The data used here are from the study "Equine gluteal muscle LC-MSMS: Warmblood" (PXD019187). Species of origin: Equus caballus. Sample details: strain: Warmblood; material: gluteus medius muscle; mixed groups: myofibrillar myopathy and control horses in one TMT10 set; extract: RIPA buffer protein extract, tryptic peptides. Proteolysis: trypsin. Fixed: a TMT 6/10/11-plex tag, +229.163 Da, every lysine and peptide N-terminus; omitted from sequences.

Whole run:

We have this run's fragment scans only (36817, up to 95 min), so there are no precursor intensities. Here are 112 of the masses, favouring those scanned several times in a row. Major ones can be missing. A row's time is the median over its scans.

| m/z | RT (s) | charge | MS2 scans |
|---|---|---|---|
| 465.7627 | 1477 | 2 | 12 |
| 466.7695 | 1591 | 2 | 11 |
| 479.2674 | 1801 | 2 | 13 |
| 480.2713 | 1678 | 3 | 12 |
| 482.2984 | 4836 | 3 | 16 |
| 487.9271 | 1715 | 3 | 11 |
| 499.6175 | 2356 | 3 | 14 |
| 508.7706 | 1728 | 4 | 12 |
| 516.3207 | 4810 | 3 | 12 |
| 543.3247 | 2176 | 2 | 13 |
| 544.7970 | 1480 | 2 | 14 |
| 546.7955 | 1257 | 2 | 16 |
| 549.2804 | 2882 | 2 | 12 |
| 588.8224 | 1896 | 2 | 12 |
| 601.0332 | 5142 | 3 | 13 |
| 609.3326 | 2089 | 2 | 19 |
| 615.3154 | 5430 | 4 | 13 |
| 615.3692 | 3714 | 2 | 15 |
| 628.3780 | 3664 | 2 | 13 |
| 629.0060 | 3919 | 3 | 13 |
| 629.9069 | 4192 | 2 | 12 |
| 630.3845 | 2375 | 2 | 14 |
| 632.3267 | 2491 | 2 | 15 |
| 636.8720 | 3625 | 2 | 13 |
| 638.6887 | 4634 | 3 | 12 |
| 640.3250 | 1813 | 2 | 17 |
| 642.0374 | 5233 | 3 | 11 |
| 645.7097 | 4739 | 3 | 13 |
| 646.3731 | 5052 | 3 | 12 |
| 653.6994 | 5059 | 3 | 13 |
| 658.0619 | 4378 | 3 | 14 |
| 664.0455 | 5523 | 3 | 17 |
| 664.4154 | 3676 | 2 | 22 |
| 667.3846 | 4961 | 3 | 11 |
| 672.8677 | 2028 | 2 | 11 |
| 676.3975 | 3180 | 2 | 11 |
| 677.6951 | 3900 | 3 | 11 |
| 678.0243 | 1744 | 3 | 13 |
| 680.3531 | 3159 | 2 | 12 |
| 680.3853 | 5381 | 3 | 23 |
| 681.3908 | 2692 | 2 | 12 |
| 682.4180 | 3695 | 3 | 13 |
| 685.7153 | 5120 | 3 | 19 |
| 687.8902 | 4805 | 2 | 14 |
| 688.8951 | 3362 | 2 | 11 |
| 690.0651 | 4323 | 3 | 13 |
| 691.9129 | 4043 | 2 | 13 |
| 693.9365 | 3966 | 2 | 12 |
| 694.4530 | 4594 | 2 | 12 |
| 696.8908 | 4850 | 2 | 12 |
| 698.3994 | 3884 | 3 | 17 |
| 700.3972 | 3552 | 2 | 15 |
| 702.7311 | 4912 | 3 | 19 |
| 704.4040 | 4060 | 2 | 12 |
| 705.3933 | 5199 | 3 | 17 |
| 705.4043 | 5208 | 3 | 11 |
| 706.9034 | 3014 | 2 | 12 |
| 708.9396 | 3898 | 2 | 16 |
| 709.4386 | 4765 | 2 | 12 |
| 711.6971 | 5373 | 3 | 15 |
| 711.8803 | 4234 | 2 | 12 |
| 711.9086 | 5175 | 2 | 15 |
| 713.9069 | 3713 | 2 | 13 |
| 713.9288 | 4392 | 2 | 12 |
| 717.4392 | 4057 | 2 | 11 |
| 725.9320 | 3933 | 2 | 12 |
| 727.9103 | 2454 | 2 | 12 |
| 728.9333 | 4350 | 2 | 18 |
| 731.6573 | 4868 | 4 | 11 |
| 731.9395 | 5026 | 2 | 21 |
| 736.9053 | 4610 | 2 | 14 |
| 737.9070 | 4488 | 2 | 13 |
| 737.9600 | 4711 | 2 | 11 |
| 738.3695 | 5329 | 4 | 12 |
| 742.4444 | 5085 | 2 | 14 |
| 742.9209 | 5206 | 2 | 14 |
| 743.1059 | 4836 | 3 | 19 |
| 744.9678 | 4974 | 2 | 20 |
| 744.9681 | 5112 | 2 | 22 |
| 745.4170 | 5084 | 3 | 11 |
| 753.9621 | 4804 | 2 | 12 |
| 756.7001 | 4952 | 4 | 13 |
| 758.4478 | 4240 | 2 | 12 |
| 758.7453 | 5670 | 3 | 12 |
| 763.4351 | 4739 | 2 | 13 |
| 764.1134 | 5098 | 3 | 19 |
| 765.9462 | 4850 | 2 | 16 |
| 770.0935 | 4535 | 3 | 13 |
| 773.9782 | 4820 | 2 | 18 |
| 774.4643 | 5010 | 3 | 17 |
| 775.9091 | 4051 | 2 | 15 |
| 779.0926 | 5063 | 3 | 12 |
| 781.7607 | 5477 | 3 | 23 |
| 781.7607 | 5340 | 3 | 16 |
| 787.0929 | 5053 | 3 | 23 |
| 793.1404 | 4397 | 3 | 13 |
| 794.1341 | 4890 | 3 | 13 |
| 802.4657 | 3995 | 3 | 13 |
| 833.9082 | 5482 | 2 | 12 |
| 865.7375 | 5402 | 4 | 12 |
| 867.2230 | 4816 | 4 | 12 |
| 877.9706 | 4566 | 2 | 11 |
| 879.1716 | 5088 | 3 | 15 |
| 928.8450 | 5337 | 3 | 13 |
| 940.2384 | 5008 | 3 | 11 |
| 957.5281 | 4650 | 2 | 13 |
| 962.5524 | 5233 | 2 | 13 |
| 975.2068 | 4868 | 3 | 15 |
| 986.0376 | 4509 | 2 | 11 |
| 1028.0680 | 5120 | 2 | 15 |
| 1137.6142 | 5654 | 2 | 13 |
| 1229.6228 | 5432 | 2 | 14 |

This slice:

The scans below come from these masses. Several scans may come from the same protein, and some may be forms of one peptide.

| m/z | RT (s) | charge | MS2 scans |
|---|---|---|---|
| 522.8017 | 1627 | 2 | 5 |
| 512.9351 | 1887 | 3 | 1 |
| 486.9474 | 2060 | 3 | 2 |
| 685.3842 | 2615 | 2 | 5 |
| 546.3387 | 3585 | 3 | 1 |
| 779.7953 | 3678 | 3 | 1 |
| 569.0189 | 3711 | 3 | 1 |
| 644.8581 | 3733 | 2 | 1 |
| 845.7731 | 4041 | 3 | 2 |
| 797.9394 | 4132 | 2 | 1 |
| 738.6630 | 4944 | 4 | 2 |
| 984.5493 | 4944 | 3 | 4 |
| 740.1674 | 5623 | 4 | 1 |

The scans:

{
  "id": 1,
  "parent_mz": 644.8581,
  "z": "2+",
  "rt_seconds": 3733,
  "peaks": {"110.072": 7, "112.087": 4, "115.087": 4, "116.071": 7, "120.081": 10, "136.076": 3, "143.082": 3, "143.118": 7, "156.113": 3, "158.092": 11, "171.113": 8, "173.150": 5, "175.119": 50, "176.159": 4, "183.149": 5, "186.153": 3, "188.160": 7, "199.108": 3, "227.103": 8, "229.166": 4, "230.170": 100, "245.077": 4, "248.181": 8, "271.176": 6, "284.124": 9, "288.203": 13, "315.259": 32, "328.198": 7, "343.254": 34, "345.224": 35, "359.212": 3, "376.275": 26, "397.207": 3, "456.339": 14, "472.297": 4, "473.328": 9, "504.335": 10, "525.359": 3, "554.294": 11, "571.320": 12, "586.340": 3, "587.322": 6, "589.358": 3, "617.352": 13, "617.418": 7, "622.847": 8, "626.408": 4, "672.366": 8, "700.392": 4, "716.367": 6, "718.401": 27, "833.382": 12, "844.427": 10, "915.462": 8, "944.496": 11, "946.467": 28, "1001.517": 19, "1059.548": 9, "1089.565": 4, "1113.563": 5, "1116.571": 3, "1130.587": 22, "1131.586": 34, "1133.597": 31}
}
Top hit: LTEENQGLR
ID confidence: high
Peak identities: 112.087: imm R-NH3, 158.092: y1-NH3, 175.119: y1, 230.170: tag ion, 271.176: y2-NH3, 288.203: y2, 315.259: a1, 328.198: y3-NH3, 343.254: b1, 345.224: y3, 587.322: y5, 716.367: y6, 944.496: b6, 946.467: y8, 1001.517: b7

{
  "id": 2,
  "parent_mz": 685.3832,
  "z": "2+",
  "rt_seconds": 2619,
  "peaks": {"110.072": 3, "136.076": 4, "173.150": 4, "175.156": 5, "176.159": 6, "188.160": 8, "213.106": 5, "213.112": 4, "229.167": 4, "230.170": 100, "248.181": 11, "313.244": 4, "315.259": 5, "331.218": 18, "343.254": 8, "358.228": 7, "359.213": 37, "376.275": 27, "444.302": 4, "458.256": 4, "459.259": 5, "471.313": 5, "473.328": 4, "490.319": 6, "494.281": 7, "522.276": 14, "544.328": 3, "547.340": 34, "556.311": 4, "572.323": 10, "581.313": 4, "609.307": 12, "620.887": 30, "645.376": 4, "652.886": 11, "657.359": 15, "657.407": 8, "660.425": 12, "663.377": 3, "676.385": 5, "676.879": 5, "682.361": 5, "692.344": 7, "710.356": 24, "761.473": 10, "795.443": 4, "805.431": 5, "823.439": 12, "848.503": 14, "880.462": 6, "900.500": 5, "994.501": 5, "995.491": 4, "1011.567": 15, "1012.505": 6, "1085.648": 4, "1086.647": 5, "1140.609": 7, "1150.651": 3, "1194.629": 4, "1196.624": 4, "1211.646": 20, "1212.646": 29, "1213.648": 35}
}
Top hit: EYSTIGNK
ID confidence: high
Peak identities: 136.076: imm Y, 230.170: tag ion, 331.218: a1, 359.213: b1, 376.275: y1, 490.319: y2, 494.281: a2, 522.276: b2, 547.340: y3, 581.313: a3, 609.307: b3, 660.425: y4, 676.385: p-H2O^2+, 676.879: p-NH3^2+, 682.361: a4, 692.344: b4-H2O, 710.356: b4, 761.473: y5, 795.443: a5, 805.431: b5-H2O, 823.439: b5, 848.503: y6, 880.462: b6, 994.501: b7, 995.491: b7 M+1, 1011.567: y7

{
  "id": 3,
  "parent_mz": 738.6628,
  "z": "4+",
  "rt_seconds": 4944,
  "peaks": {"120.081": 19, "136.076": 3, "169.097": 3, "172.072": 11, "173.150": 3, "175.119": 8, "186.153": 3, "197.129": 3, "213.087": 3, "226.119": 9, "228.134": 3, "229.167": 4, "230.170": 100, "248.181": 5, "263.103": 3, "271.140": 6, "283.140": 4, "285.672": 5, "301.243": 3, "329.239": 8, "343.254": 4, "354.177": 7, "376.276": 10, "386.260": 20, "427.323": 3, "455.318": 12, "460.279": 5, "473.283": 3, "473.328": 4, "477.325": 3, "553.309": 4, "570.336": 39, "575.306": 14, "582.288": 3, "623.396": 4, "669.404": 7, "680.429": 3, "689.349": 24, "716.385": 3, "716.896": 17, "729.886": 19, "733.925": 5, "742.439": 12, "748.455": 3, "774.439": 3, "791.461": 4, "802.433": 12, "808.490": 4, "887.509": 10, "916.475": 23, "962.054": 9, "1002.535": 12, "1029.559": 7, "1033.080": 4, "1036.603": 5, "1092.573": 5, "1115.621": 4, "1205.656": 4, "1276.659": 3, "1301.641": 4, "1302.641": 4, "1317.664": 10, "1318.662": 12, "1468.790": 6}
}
Top hit: VMDNLNLPKPQQIDFAVPANLR
ID confidence: high
Peak identities: 120.081: imm F, 169.097: int(PA), 175.119: y1, 197.129: int(VP), 226.119: int(PQ), 228.134: int(NL), 230.170: tag ion, 263.103: int(DF), 283.140: int(PAN), 285.672: y5^2+, 301.243: a1, 329.239: b1, 354.177: int(PQQ), 427.323: int(PK-CO), 455.318: int(PK), 460.279: b2, 473.283: y4, 553.309: y5-NH3, 570.336: y5, 575.306: b3, 582.288: int(PQQID), 669.404: y6, 680.429: int(PKPQ), 689.349: b4, 733.925: b9-NH3^2+, 742.439: b9^2+, 774.439: a5, 802.433: b5, 808.490: int(PKPQQ), 887.509: y8, 916.475: b6, 962.054: y15^2+, 1002.535: y9, 1029.559: b7, 1033.080: b14^2+, 1115.621: y10, 1468.790: y13

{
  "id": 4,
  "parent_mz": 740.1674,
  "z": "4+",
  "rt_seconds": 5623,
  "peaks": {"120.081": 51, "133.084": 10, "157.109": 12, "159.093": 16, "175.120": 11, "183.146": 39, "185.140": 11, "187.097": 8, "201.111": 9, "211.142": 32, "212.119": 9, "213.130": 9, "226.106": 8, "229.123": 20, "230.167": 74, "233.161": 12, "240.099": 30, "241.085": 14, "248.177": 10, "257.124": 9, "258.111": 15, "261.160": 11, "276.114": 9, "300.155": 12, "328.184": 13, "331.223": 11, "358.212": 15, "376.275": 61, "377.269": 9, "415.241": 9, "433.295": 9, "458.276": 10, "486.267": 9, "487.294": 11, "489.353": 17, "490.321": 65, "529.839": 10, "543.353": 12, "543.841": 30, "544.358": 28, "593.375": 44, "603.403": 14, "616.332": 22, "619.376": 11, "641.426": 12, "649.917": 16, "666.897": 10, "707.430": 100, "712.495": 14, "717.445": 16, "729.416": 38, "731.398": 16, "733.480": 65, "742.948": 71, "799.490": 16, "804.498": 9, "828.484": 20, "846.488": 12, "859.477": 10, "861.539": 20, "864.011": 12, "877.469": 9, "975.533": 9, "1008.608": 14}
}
Top hit: KTPMGIVLDALEQQEENINK
ID confidence: high
Peak identities: 230.167: tag ion, 240.099: int(EQ-H2O), 257.124: int(QQ), 258.111: int(EQ), 300.155: int(LDA), 328.184: int(VLD), 376.275: y1, 487.294: b5^2+, 490.321: y2, 543.841: b6^2+, 593.375: b7^2+, 603.403: y3, 616.332: y8^2+, 649.917: b8^2+, 707.430: b9^2+, 717.445: y4, 742.948: b10^2+, 799.490: b11^2+, 828.484: y5-H2O, 846.488: y5, 864.011: b12^2+, 975.533: y6

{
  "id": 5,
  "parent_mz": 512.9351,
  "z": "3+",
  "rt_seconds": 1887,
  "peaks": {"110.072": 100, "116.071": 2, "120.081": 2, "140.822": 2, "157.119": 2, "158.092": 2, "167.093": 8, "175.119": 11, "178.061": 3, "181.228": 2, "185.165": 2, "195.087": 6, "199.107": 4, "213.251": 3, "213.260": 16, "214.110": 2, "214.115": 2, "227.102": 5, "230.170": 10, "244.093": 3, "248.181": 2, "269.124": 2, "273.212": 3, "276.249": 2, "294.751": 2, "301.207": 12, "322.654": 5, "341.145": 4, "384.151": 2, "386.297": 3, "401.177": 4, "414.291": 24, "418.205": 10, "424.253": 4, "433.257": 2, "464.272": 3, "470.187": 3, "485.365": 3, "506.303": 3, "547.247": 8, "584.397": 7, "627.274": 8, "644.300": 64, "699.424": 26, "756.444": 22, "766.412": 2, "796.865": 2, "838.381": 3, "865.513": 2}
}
Top hit: ALVADGHPENER
ID confidence: high
Peak identities: 110.072: imm H, 158.092: y1-NH3, 167.093: int(GH-CO), 175.119: y1, 195.087: int(GH), 199.107: int(PE-CO), 227.102: int(PE), 230.170: tag ion, 244.093: int(EN), 273.212: a1, 301.207: b1, 322.654: y5^2+, 341.145: int(PEN), 386.297: a2, 401.177: y3-NH3, 414.291: b2, 418.205: y3, 470.187: int(PENE), 485.365: a3, 547.247: y4, 584.397: b4, 627.274: y5-NH3, 644.300: y5, 699.424: b5, 756.444: b6, 838.381: y7

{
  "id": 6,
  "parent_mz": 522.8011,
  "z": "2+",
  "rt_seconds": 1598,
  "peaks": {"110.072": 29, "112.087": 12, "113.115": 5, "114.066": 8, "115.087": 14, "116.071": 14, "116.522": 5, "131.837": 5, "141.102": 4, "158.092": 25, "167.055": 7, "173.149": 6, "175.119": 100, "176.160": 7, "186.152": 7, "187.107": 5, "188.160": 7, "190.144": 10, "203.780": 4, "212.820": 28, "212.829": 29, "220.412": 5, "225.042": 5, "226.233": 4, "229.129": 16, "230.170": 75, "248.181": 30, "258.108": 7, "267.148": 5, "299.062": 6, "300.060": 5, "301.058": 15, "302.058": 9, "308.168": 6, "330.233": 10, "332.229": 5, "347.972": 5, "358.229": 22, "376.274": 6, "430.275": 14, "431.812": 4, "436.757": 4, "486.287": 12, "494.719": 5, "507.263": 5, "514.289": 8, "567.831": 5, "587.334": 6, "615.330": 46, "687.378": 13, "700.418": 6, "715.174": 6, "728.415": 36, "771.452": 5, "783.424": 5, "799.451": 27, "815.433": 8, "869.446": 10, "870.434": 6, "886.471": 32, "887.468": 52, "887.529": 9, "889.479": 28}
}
Top hit: QQELAAR
ID confidence: high
Peak identities: 112.087: imm R-NH3, 158.092: y1-NH3, 175.119: y1, 229.129: y2-NH3, 230.170: tag ion, 330.233: a1, 358.229: b1, 430.275: y4, 486.287: b2, 514.289: p-NH3^2+, 587.334: a3, 615.330: b3, 687.378: y6, 700.418: a4, 728.415: b4, 771.452: a5, 799.451: b5

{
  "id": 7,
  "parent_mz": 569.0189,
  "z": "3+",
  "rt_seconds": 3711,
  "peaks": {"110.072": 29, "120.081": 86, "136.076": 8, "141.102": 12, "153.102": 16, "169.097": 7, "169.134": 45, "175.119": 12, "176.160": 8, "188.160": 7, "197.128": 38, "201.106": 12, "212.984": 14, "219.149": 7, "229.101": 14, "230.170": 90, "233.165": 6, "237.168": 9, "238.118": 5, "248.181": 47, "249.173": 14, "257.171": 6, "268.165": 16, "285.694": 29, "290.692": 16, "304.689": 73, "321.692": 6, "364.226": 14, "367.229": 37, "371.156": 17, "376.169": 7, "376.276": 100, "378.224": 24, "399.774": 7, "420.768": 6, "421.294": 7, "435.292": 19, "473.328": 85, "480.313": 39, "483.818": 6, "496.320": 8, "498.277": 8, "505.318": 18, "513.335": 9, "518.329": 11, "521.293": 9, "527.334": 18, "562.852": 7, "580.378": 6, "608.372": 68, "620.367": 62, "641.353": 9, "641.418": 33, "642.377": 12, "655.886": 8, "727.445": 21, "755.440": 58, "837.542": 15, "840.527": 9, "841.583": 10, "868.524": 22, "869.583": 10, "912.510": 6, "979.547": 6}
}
Top hit: HLQFIPVAPPK
ID confidence: high
Peak identities: 110.072: imm H, 120.081: imm F, 141.102: int(AP-CO), 169.097: int(AP), 169.134: int(PV-CO), 197.128: int(PV), 230.170: tag ion, 237.168: y2^2+, 268.165: int(PVA), 285.694: y3^2+, 304.689: b3^2+, 367.229: b1, 376.276: y1, 378.224: b4^2+, 473.328: y2, 480.313: b2, 580.378: a3, 608.372: b3, 641.418: y4, 727.445: a4, 755.440: b4, 837.542: y6, 840.527: a5, 868.524: b5

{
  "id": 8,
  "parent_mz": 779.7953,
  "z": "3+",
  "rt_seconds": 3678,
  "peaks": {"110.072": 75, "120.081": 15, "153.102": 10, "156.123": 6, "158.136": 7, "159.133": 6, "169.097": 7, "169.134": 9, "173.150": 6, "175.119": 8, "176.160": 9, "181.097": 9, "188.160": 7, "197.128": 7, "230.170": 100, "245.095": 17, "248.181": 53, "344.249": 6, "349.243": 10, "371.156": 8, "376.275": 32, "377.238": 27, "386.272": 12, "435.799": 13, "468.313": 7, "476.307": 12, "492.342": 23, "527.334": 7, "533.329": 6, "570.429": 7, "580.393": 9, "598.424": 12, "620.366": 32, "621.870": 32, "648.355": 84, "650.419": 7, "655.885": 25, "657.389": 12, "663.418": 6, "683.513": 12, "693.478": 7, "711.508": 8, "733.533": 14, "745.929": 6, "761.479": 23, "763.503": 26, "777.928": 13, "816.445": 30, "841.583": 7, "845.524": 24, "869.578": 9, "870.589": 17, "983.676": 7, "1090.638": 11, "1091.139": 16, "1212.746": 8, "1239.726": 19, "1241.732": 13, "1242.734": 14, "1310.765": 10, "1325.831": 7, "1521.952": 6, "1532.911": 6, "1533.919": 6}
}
Top hit: FVGDPAPVLNDIHKK
ID confidence: high
Peak identities: 110.072: imm H, 120.081: imm F, 169.097: int(PA), 169.134: int(PV-CO), 197.128: int(PV), 230.170: tag ion, 349.243: a1, 376.275: y1, 377.238: b1, 435.799: y3^2+, 476.307: b2, 492.342: y4^2+, 533.329: b3, 620.366: a4, 648.355: b4, 663.418: y7^2+, 733.533: y2, 761.479: y9^2+, 816.445: b6, 845.524: y11^2+, 870.589: y3, 983.676: y4, 1212.746: y6, 1325.831: y7, 1521.952: y9

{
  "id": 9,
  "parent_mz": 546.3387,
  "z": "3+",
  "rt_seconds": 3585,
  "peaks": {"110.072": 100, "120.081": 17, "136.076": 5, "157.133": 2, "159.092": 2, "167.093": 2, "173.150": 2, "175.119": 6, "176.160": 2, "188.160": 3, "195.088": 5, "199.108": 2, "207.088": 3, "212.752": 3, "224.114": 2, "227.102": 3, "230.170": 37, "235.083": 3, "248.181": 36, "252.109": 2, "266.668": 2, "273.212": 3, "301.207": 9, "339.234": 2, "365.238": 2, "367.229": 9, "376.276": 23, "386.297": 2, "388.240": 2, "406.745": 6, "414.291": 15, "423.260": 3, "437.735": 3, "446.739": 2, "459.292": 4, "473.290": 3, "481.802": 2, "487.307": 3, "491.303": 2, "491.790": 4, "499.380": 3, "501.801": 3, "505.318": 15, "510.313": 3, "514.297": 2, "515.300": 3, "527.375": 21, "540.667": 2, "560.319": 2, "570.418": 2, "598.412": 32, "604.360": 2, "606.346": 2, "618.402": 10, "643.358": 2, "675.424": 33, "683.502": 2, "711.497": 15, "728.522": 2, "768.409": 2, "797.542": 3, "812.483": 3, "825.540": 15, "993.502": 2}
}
Top hit: ALLALNHGLEK
ID confidence: high
Peak identities: 110.072: imm H, 167.093: int(HG-CO), 195.088: int(HG), 224.114: int(NH-CO), 230.170: tag ion, 252.109: int(NH), 273.212: a1, 301.207: b1, 376.276: y1, 386.297: a2, 406.745: y5^2+, 414.291: b2, 473.290: b7-NH3^2+, 481.802: b7^2+, 487.307: y2-H2O, 499.380: a3, 501.801: b8-NH3^2+, 505.318: y2, 510.313: b8^2+, 527.375: b3, 540.667: p-NH3^3+, 570.418: a4, 598.412: b4, 618.402: y3, 675.424: y4, 683.502: a5, 711.497: b5, 797.542: a6, 812.483: y5, 825.540: b6

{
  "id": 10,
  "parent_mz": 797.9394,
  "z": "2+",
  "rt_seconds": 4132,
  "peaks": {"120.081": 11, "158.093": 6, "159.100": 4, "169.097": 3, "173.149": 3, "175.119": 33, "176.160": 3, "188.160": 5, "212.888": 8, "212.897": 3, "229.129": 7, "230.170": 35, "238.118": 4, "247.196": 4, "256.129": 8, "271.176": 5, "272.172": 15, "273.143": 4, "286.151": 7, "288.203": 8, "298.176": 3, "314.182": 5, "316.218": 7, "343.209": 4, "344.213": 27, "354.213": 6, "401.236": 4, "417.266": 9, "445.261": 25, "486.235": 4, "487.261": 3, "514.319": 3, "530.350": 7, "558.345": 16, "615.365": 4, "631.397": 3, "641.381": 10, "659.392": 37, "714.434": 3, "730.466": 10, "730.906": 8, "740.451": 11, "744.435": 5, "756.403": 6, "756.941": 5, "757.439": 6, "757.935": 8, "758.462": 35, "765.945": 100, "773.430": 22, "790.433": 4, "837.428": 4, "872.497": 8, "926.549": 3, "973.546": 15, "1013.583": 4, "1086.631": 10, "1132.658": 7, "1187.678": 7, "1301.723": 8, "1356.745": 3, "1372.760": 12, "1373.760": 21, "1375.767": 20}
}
Top hit: NTITVPASFM(+15.99)LR
ID confidence: high
Peak identities: 120.081: imm F, 158.093: y1-NH3, 175.119: y1, 230.170: tag ion, 238.118: int(PAS-H2O), 256.129: int(PAS), 271.176: y2-NH3, 288.203: y2, 298.176: int(TVP), 316.218: a1, 344.213: b1, 417.266: a2, 445.261: b2, 530.350: a3, 558.345: b3, 631.397: a4, 641.381: b4-H2O, 659.392: b4, 730.466: a5, 740.451: b5-H2O, 758.462: b5, 765.945: p-CH4SO^2+, 773.430: y7-CH4SO, 837.428: y7, 872.497: y8-CH4SO, 926.549: b7, 973.546: y9-CH4SO, 1013.583: b8, 1086.631: y10-CH4SO, 1187.678: y11-CH4SO

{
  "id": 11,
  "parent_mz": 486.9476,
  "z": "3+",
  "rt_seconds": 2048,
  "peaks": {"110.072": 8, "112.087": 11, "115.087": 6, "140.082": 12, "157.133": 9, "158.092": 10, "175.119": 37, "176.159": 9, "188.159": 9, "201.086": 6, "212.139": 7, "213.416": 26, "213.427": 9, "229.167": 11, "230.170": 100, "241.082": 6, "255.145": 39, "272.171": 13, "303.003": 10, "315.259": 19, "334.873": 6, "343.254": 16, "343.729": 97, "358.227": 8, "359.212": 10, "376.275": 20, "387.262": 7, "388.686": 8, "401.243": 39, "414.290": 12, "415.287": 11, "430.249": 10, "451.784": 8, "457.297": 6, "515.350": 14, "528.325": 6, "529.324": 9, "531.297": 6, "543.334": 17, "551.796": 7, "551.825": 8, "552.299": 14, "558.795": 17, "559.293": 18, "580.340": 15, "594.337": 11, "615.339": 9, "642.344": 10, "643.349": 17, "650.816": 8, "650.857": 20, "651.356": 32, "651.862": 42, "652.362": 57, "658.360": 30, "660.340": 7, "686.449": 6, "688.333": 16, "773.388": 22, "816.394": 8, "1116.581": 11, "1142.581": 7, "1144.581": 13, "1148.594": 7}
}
Top hit: IAEDDGKPR
ID confidence: high
Peak identities: 112.087: imm R-NH3, 158.092: y1-NH3, 175.119: y1, 230.170: tag ion, 255.145: y2-NH3, 272.171: y2, 315.259: a1, 343.254: b1, 343.729: y4^2+, 401.243: y5^2+, 414.290: b2, 543.334: b3, 558.795: y8^2+, 559.293: y8^2+ M+1, 594.337: b7^2+, 658.360: b4, 686.449: y4, 773.388: b5, 1116.581: y8

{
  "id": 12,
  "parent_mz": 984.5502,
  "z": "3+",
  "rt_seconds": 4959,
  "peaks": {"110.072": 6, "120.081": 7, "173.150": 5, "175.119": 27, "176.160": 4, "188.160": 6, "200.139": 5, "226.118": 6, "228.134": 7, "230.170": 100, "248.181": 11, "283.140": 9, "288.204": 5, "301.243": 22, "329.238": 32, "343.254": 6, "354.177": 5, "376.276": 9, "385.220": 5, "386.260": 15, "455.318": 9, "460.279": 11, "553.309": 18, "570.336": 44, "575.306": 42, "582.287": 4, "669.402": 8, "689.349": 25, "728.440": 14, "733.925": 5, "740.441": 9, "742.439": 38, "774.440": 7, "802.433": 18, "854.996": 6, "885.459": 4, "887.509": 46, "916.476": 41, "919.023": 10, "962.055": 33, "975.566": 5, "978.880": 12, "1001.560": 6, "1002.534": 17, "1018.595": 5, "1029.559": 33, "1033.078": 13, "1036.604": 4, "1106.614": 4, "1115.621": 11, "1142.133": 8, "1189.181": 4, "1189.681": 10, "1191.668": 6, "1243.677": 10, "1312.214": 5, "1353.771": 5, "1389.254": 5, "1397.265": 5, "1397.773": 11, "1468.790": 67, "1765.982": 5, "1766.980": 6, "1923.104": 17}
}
The same neutral mass as scan 3, at another charge and at about the same time. Shared peaks include scan 3's y1, y5, y6, y8, y9, y10, y13 and y15^2+.
Top hit: VMDNLNLPKPQQIDFAVPANLR
ID confidence: high
Peak identities: 120.081: imm F, 175.119: y1, 200.139: int(NL-CO), 226.118: int(PQ), 228.134: int(NL), 230.170: tag ion, 283.140: int(PAN), 288.204: y2, 301.243: a1, 329.238: b1, 354.177: int(PQQ), 385.220: y3-NH3, 455.318: int(PK), 460.279: b2, 553.309: y5-NH3, 570.336: y5, 575.306: b3, 582.287: int(PQQID), 669.402: y6, 689.349: b4, 733.925: b9-NH3^2+, 740.441: y7, 742.439: b9^2+, 774.440: a5, 802.433: b5, 854.996: b11^2+, 887.509: y8, 916.476: b6, 919.023: b12^2+, 962.055: y15^2+, 975.566: b13^2+, 978.880: p-NH3^3+, 1001.560: a7, 1002.534: y9, 1018.595: y16^2+, 1029.559: b7, 1033.078: b14^2+, 1106.614: b15^2+, 1115.621: y10, 1142.133: b16^2+, 1189.181: y19^2+, 1189.681: y19^2+ M+1, 1191.668: b17^2+, 1243.677: y11, 1312.214: y21^2+, 1468.790: y13, 1923.104: y15

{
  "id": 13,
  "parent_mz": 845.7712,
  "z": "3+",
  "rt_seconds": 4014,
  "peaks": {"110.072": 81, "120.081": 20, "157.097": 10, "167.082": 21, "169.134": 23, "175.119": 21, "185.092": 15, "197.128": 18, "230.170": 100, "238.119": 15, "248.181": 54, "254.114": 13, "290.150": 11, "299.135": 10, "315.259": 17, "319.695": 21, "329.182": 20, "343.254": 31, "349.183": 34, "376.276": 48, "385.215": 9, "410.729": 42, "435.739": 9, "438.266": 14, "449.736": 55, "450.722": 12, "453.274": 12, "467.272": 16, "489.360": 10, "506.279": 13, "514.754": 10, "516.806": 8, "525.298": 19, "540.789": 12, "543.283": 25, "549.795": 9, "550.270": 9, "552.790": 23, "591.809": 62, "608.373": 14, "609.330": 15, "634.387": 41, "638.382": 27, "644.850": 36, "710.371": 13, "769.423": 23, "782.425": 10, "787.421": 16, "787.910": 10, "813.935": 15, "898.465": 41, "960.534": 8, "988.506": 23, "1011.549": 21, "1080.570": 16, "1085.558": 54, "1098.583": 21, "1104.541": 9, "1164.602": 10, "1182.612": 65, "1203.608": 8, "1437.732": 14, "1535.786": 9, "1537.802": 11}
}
Top hit: AHSLMELSPSAPPGGSPLLDSSR
ID confidence: high
Peak identities: 110.072: imm H, 157.097: int(SP-CO), 167.082: int(SP-H2O), 175.119: y1, 185.092: int(SP), 230.170: tag ion, 299.135: int(PGGS), 319.695: b4^2+, 349.183: y3, 385.215: b5^2+, 438.266: b2, 449.736: b6^2+, 506.279: b7^2+, 525.298: b3, 540.789: b8-H2O^2+, 543.283: y11^2+, 549.795: b8^2+, 591.809: y12^2+, 638.382: b4, 710.371: y15-H2O^2+, 769.423: b5, 898.465: b6, 988.506: y10, 1011.549: b7, 1080.570: b8-H2O, 1085.558: y11, 1098.583: b8, 1164.602: y12-H2O, 1182.612: y12, 1437.732: y15

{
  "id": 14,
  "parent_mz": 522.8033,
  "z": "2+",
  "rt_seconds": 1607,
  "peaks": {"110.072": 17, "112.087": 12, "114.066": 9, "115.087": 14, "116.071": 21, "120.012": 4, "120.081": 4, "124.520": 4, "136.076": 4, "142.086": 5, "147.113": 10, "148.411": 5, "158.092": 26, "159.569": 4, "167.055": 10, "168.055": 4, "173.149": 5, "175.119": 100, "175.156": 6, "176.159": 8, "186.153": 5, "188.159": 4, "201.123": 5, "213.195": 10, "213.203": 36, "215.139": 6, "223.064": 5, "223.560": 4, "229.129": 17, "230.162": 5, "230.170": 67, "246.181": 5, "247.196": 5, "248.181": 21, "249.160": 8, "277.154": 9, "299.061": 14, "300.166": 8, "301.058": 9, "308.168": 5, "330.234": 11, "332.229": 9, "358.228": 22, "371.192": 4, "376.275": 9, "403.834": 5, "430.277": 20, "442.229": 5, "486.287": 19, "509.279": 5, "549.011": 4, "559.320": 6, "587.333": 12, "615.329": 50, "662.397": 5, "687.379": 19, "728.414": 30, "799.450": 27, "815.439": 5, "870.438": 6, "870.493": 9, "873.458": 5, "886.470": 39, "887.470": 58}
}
The same precursor as scan 6 and at about the same time. The peaks in common include that scan's b1, b2, b3, b4, b5, y1, y4 and y6.
Top hit: QQELAAR
ID confidence: high
Peak identities: 112.087: imm R-NH3, 158.092: y1-NH3, 175.119: y1, 229.129: y2-NH3, 230.170: tag ion, 300.166: y3-NH3, 330.234: a1, 358.228: b1, 371.192: int(QEL), 430.277: y4, 442.229: int(QELA), 486.287: b2, 559.320: y5, 587.333: a3, 615.329: b3, 687.379: y6, 728.414: b4, 799.450: b5, 870.493: b6

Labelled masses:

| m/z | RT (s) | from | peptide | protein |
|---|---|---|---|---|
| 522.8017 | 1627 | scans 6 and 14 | QQELAAR | DCAF6 |
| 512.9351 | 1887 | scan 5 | ALVADGHPENER | SPTBN1 |
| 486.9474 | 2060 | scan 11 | IAEDDGKPR | DAG1 |
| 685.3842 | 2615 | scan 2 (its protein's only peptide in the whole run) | EYSTIGNK | Lipocalin/cytosolic fatty-acid binding domain-containing protein (A0A9L0RPN5) (rests on one peptide) |
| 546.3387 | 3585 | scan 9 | ALLALNHGLEK | STIM1 |
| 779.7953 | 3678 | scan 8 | FVGDPAPVLNDIHKK | DAG1 |
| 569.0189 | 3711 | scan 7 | HLQFIPVAPPK | DAG1 |
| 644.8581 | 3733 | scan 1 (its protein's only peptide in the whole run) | LTEENQGLR | RABEP2 (rests on one peptide) |
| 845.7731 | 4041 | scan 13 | AHSLMELSPSAPPGGSPLLDSSR | STIM1 |
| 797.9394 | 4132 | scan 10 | NTITVPASFM(+15.99)LR | DCAF6 |
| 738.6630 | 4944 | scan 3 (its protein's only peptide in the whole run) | VMDNLNLPKPQQIDFAVPANLR | ETHE1 (rests on one peptide) |
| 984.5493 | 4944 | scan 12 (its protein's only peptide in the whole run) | VMDNLNLPKPQQIDFAVPANLR | ETHE1 (rests on one peptide) |
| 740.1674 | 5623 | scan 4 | KTPMGIVLDALEQQEENINK | ARL6IP5 |

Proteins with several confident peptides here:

- Scans 6, 10 and 14: 2 peptides of DDB1- and CUL4-associated factor 6 (DCAF6, A0A3Q2HBZ0). These scans cover residues 487-493 and 909-920 of its 951 residues.
- Scans 7, 8 and 11: 3 peptides of Dystroglycan 1 (DAG1, A0A9L0RPA3). These scans cover residues 627-641, 696-704 and 730-740 of its 910 residues.
- Scans 9 and 13: 2 peptides of Stromal interaction molecule 1 (STIM1, A0A9L0SE23). These scans cover residues 719-752 of its 822 residues.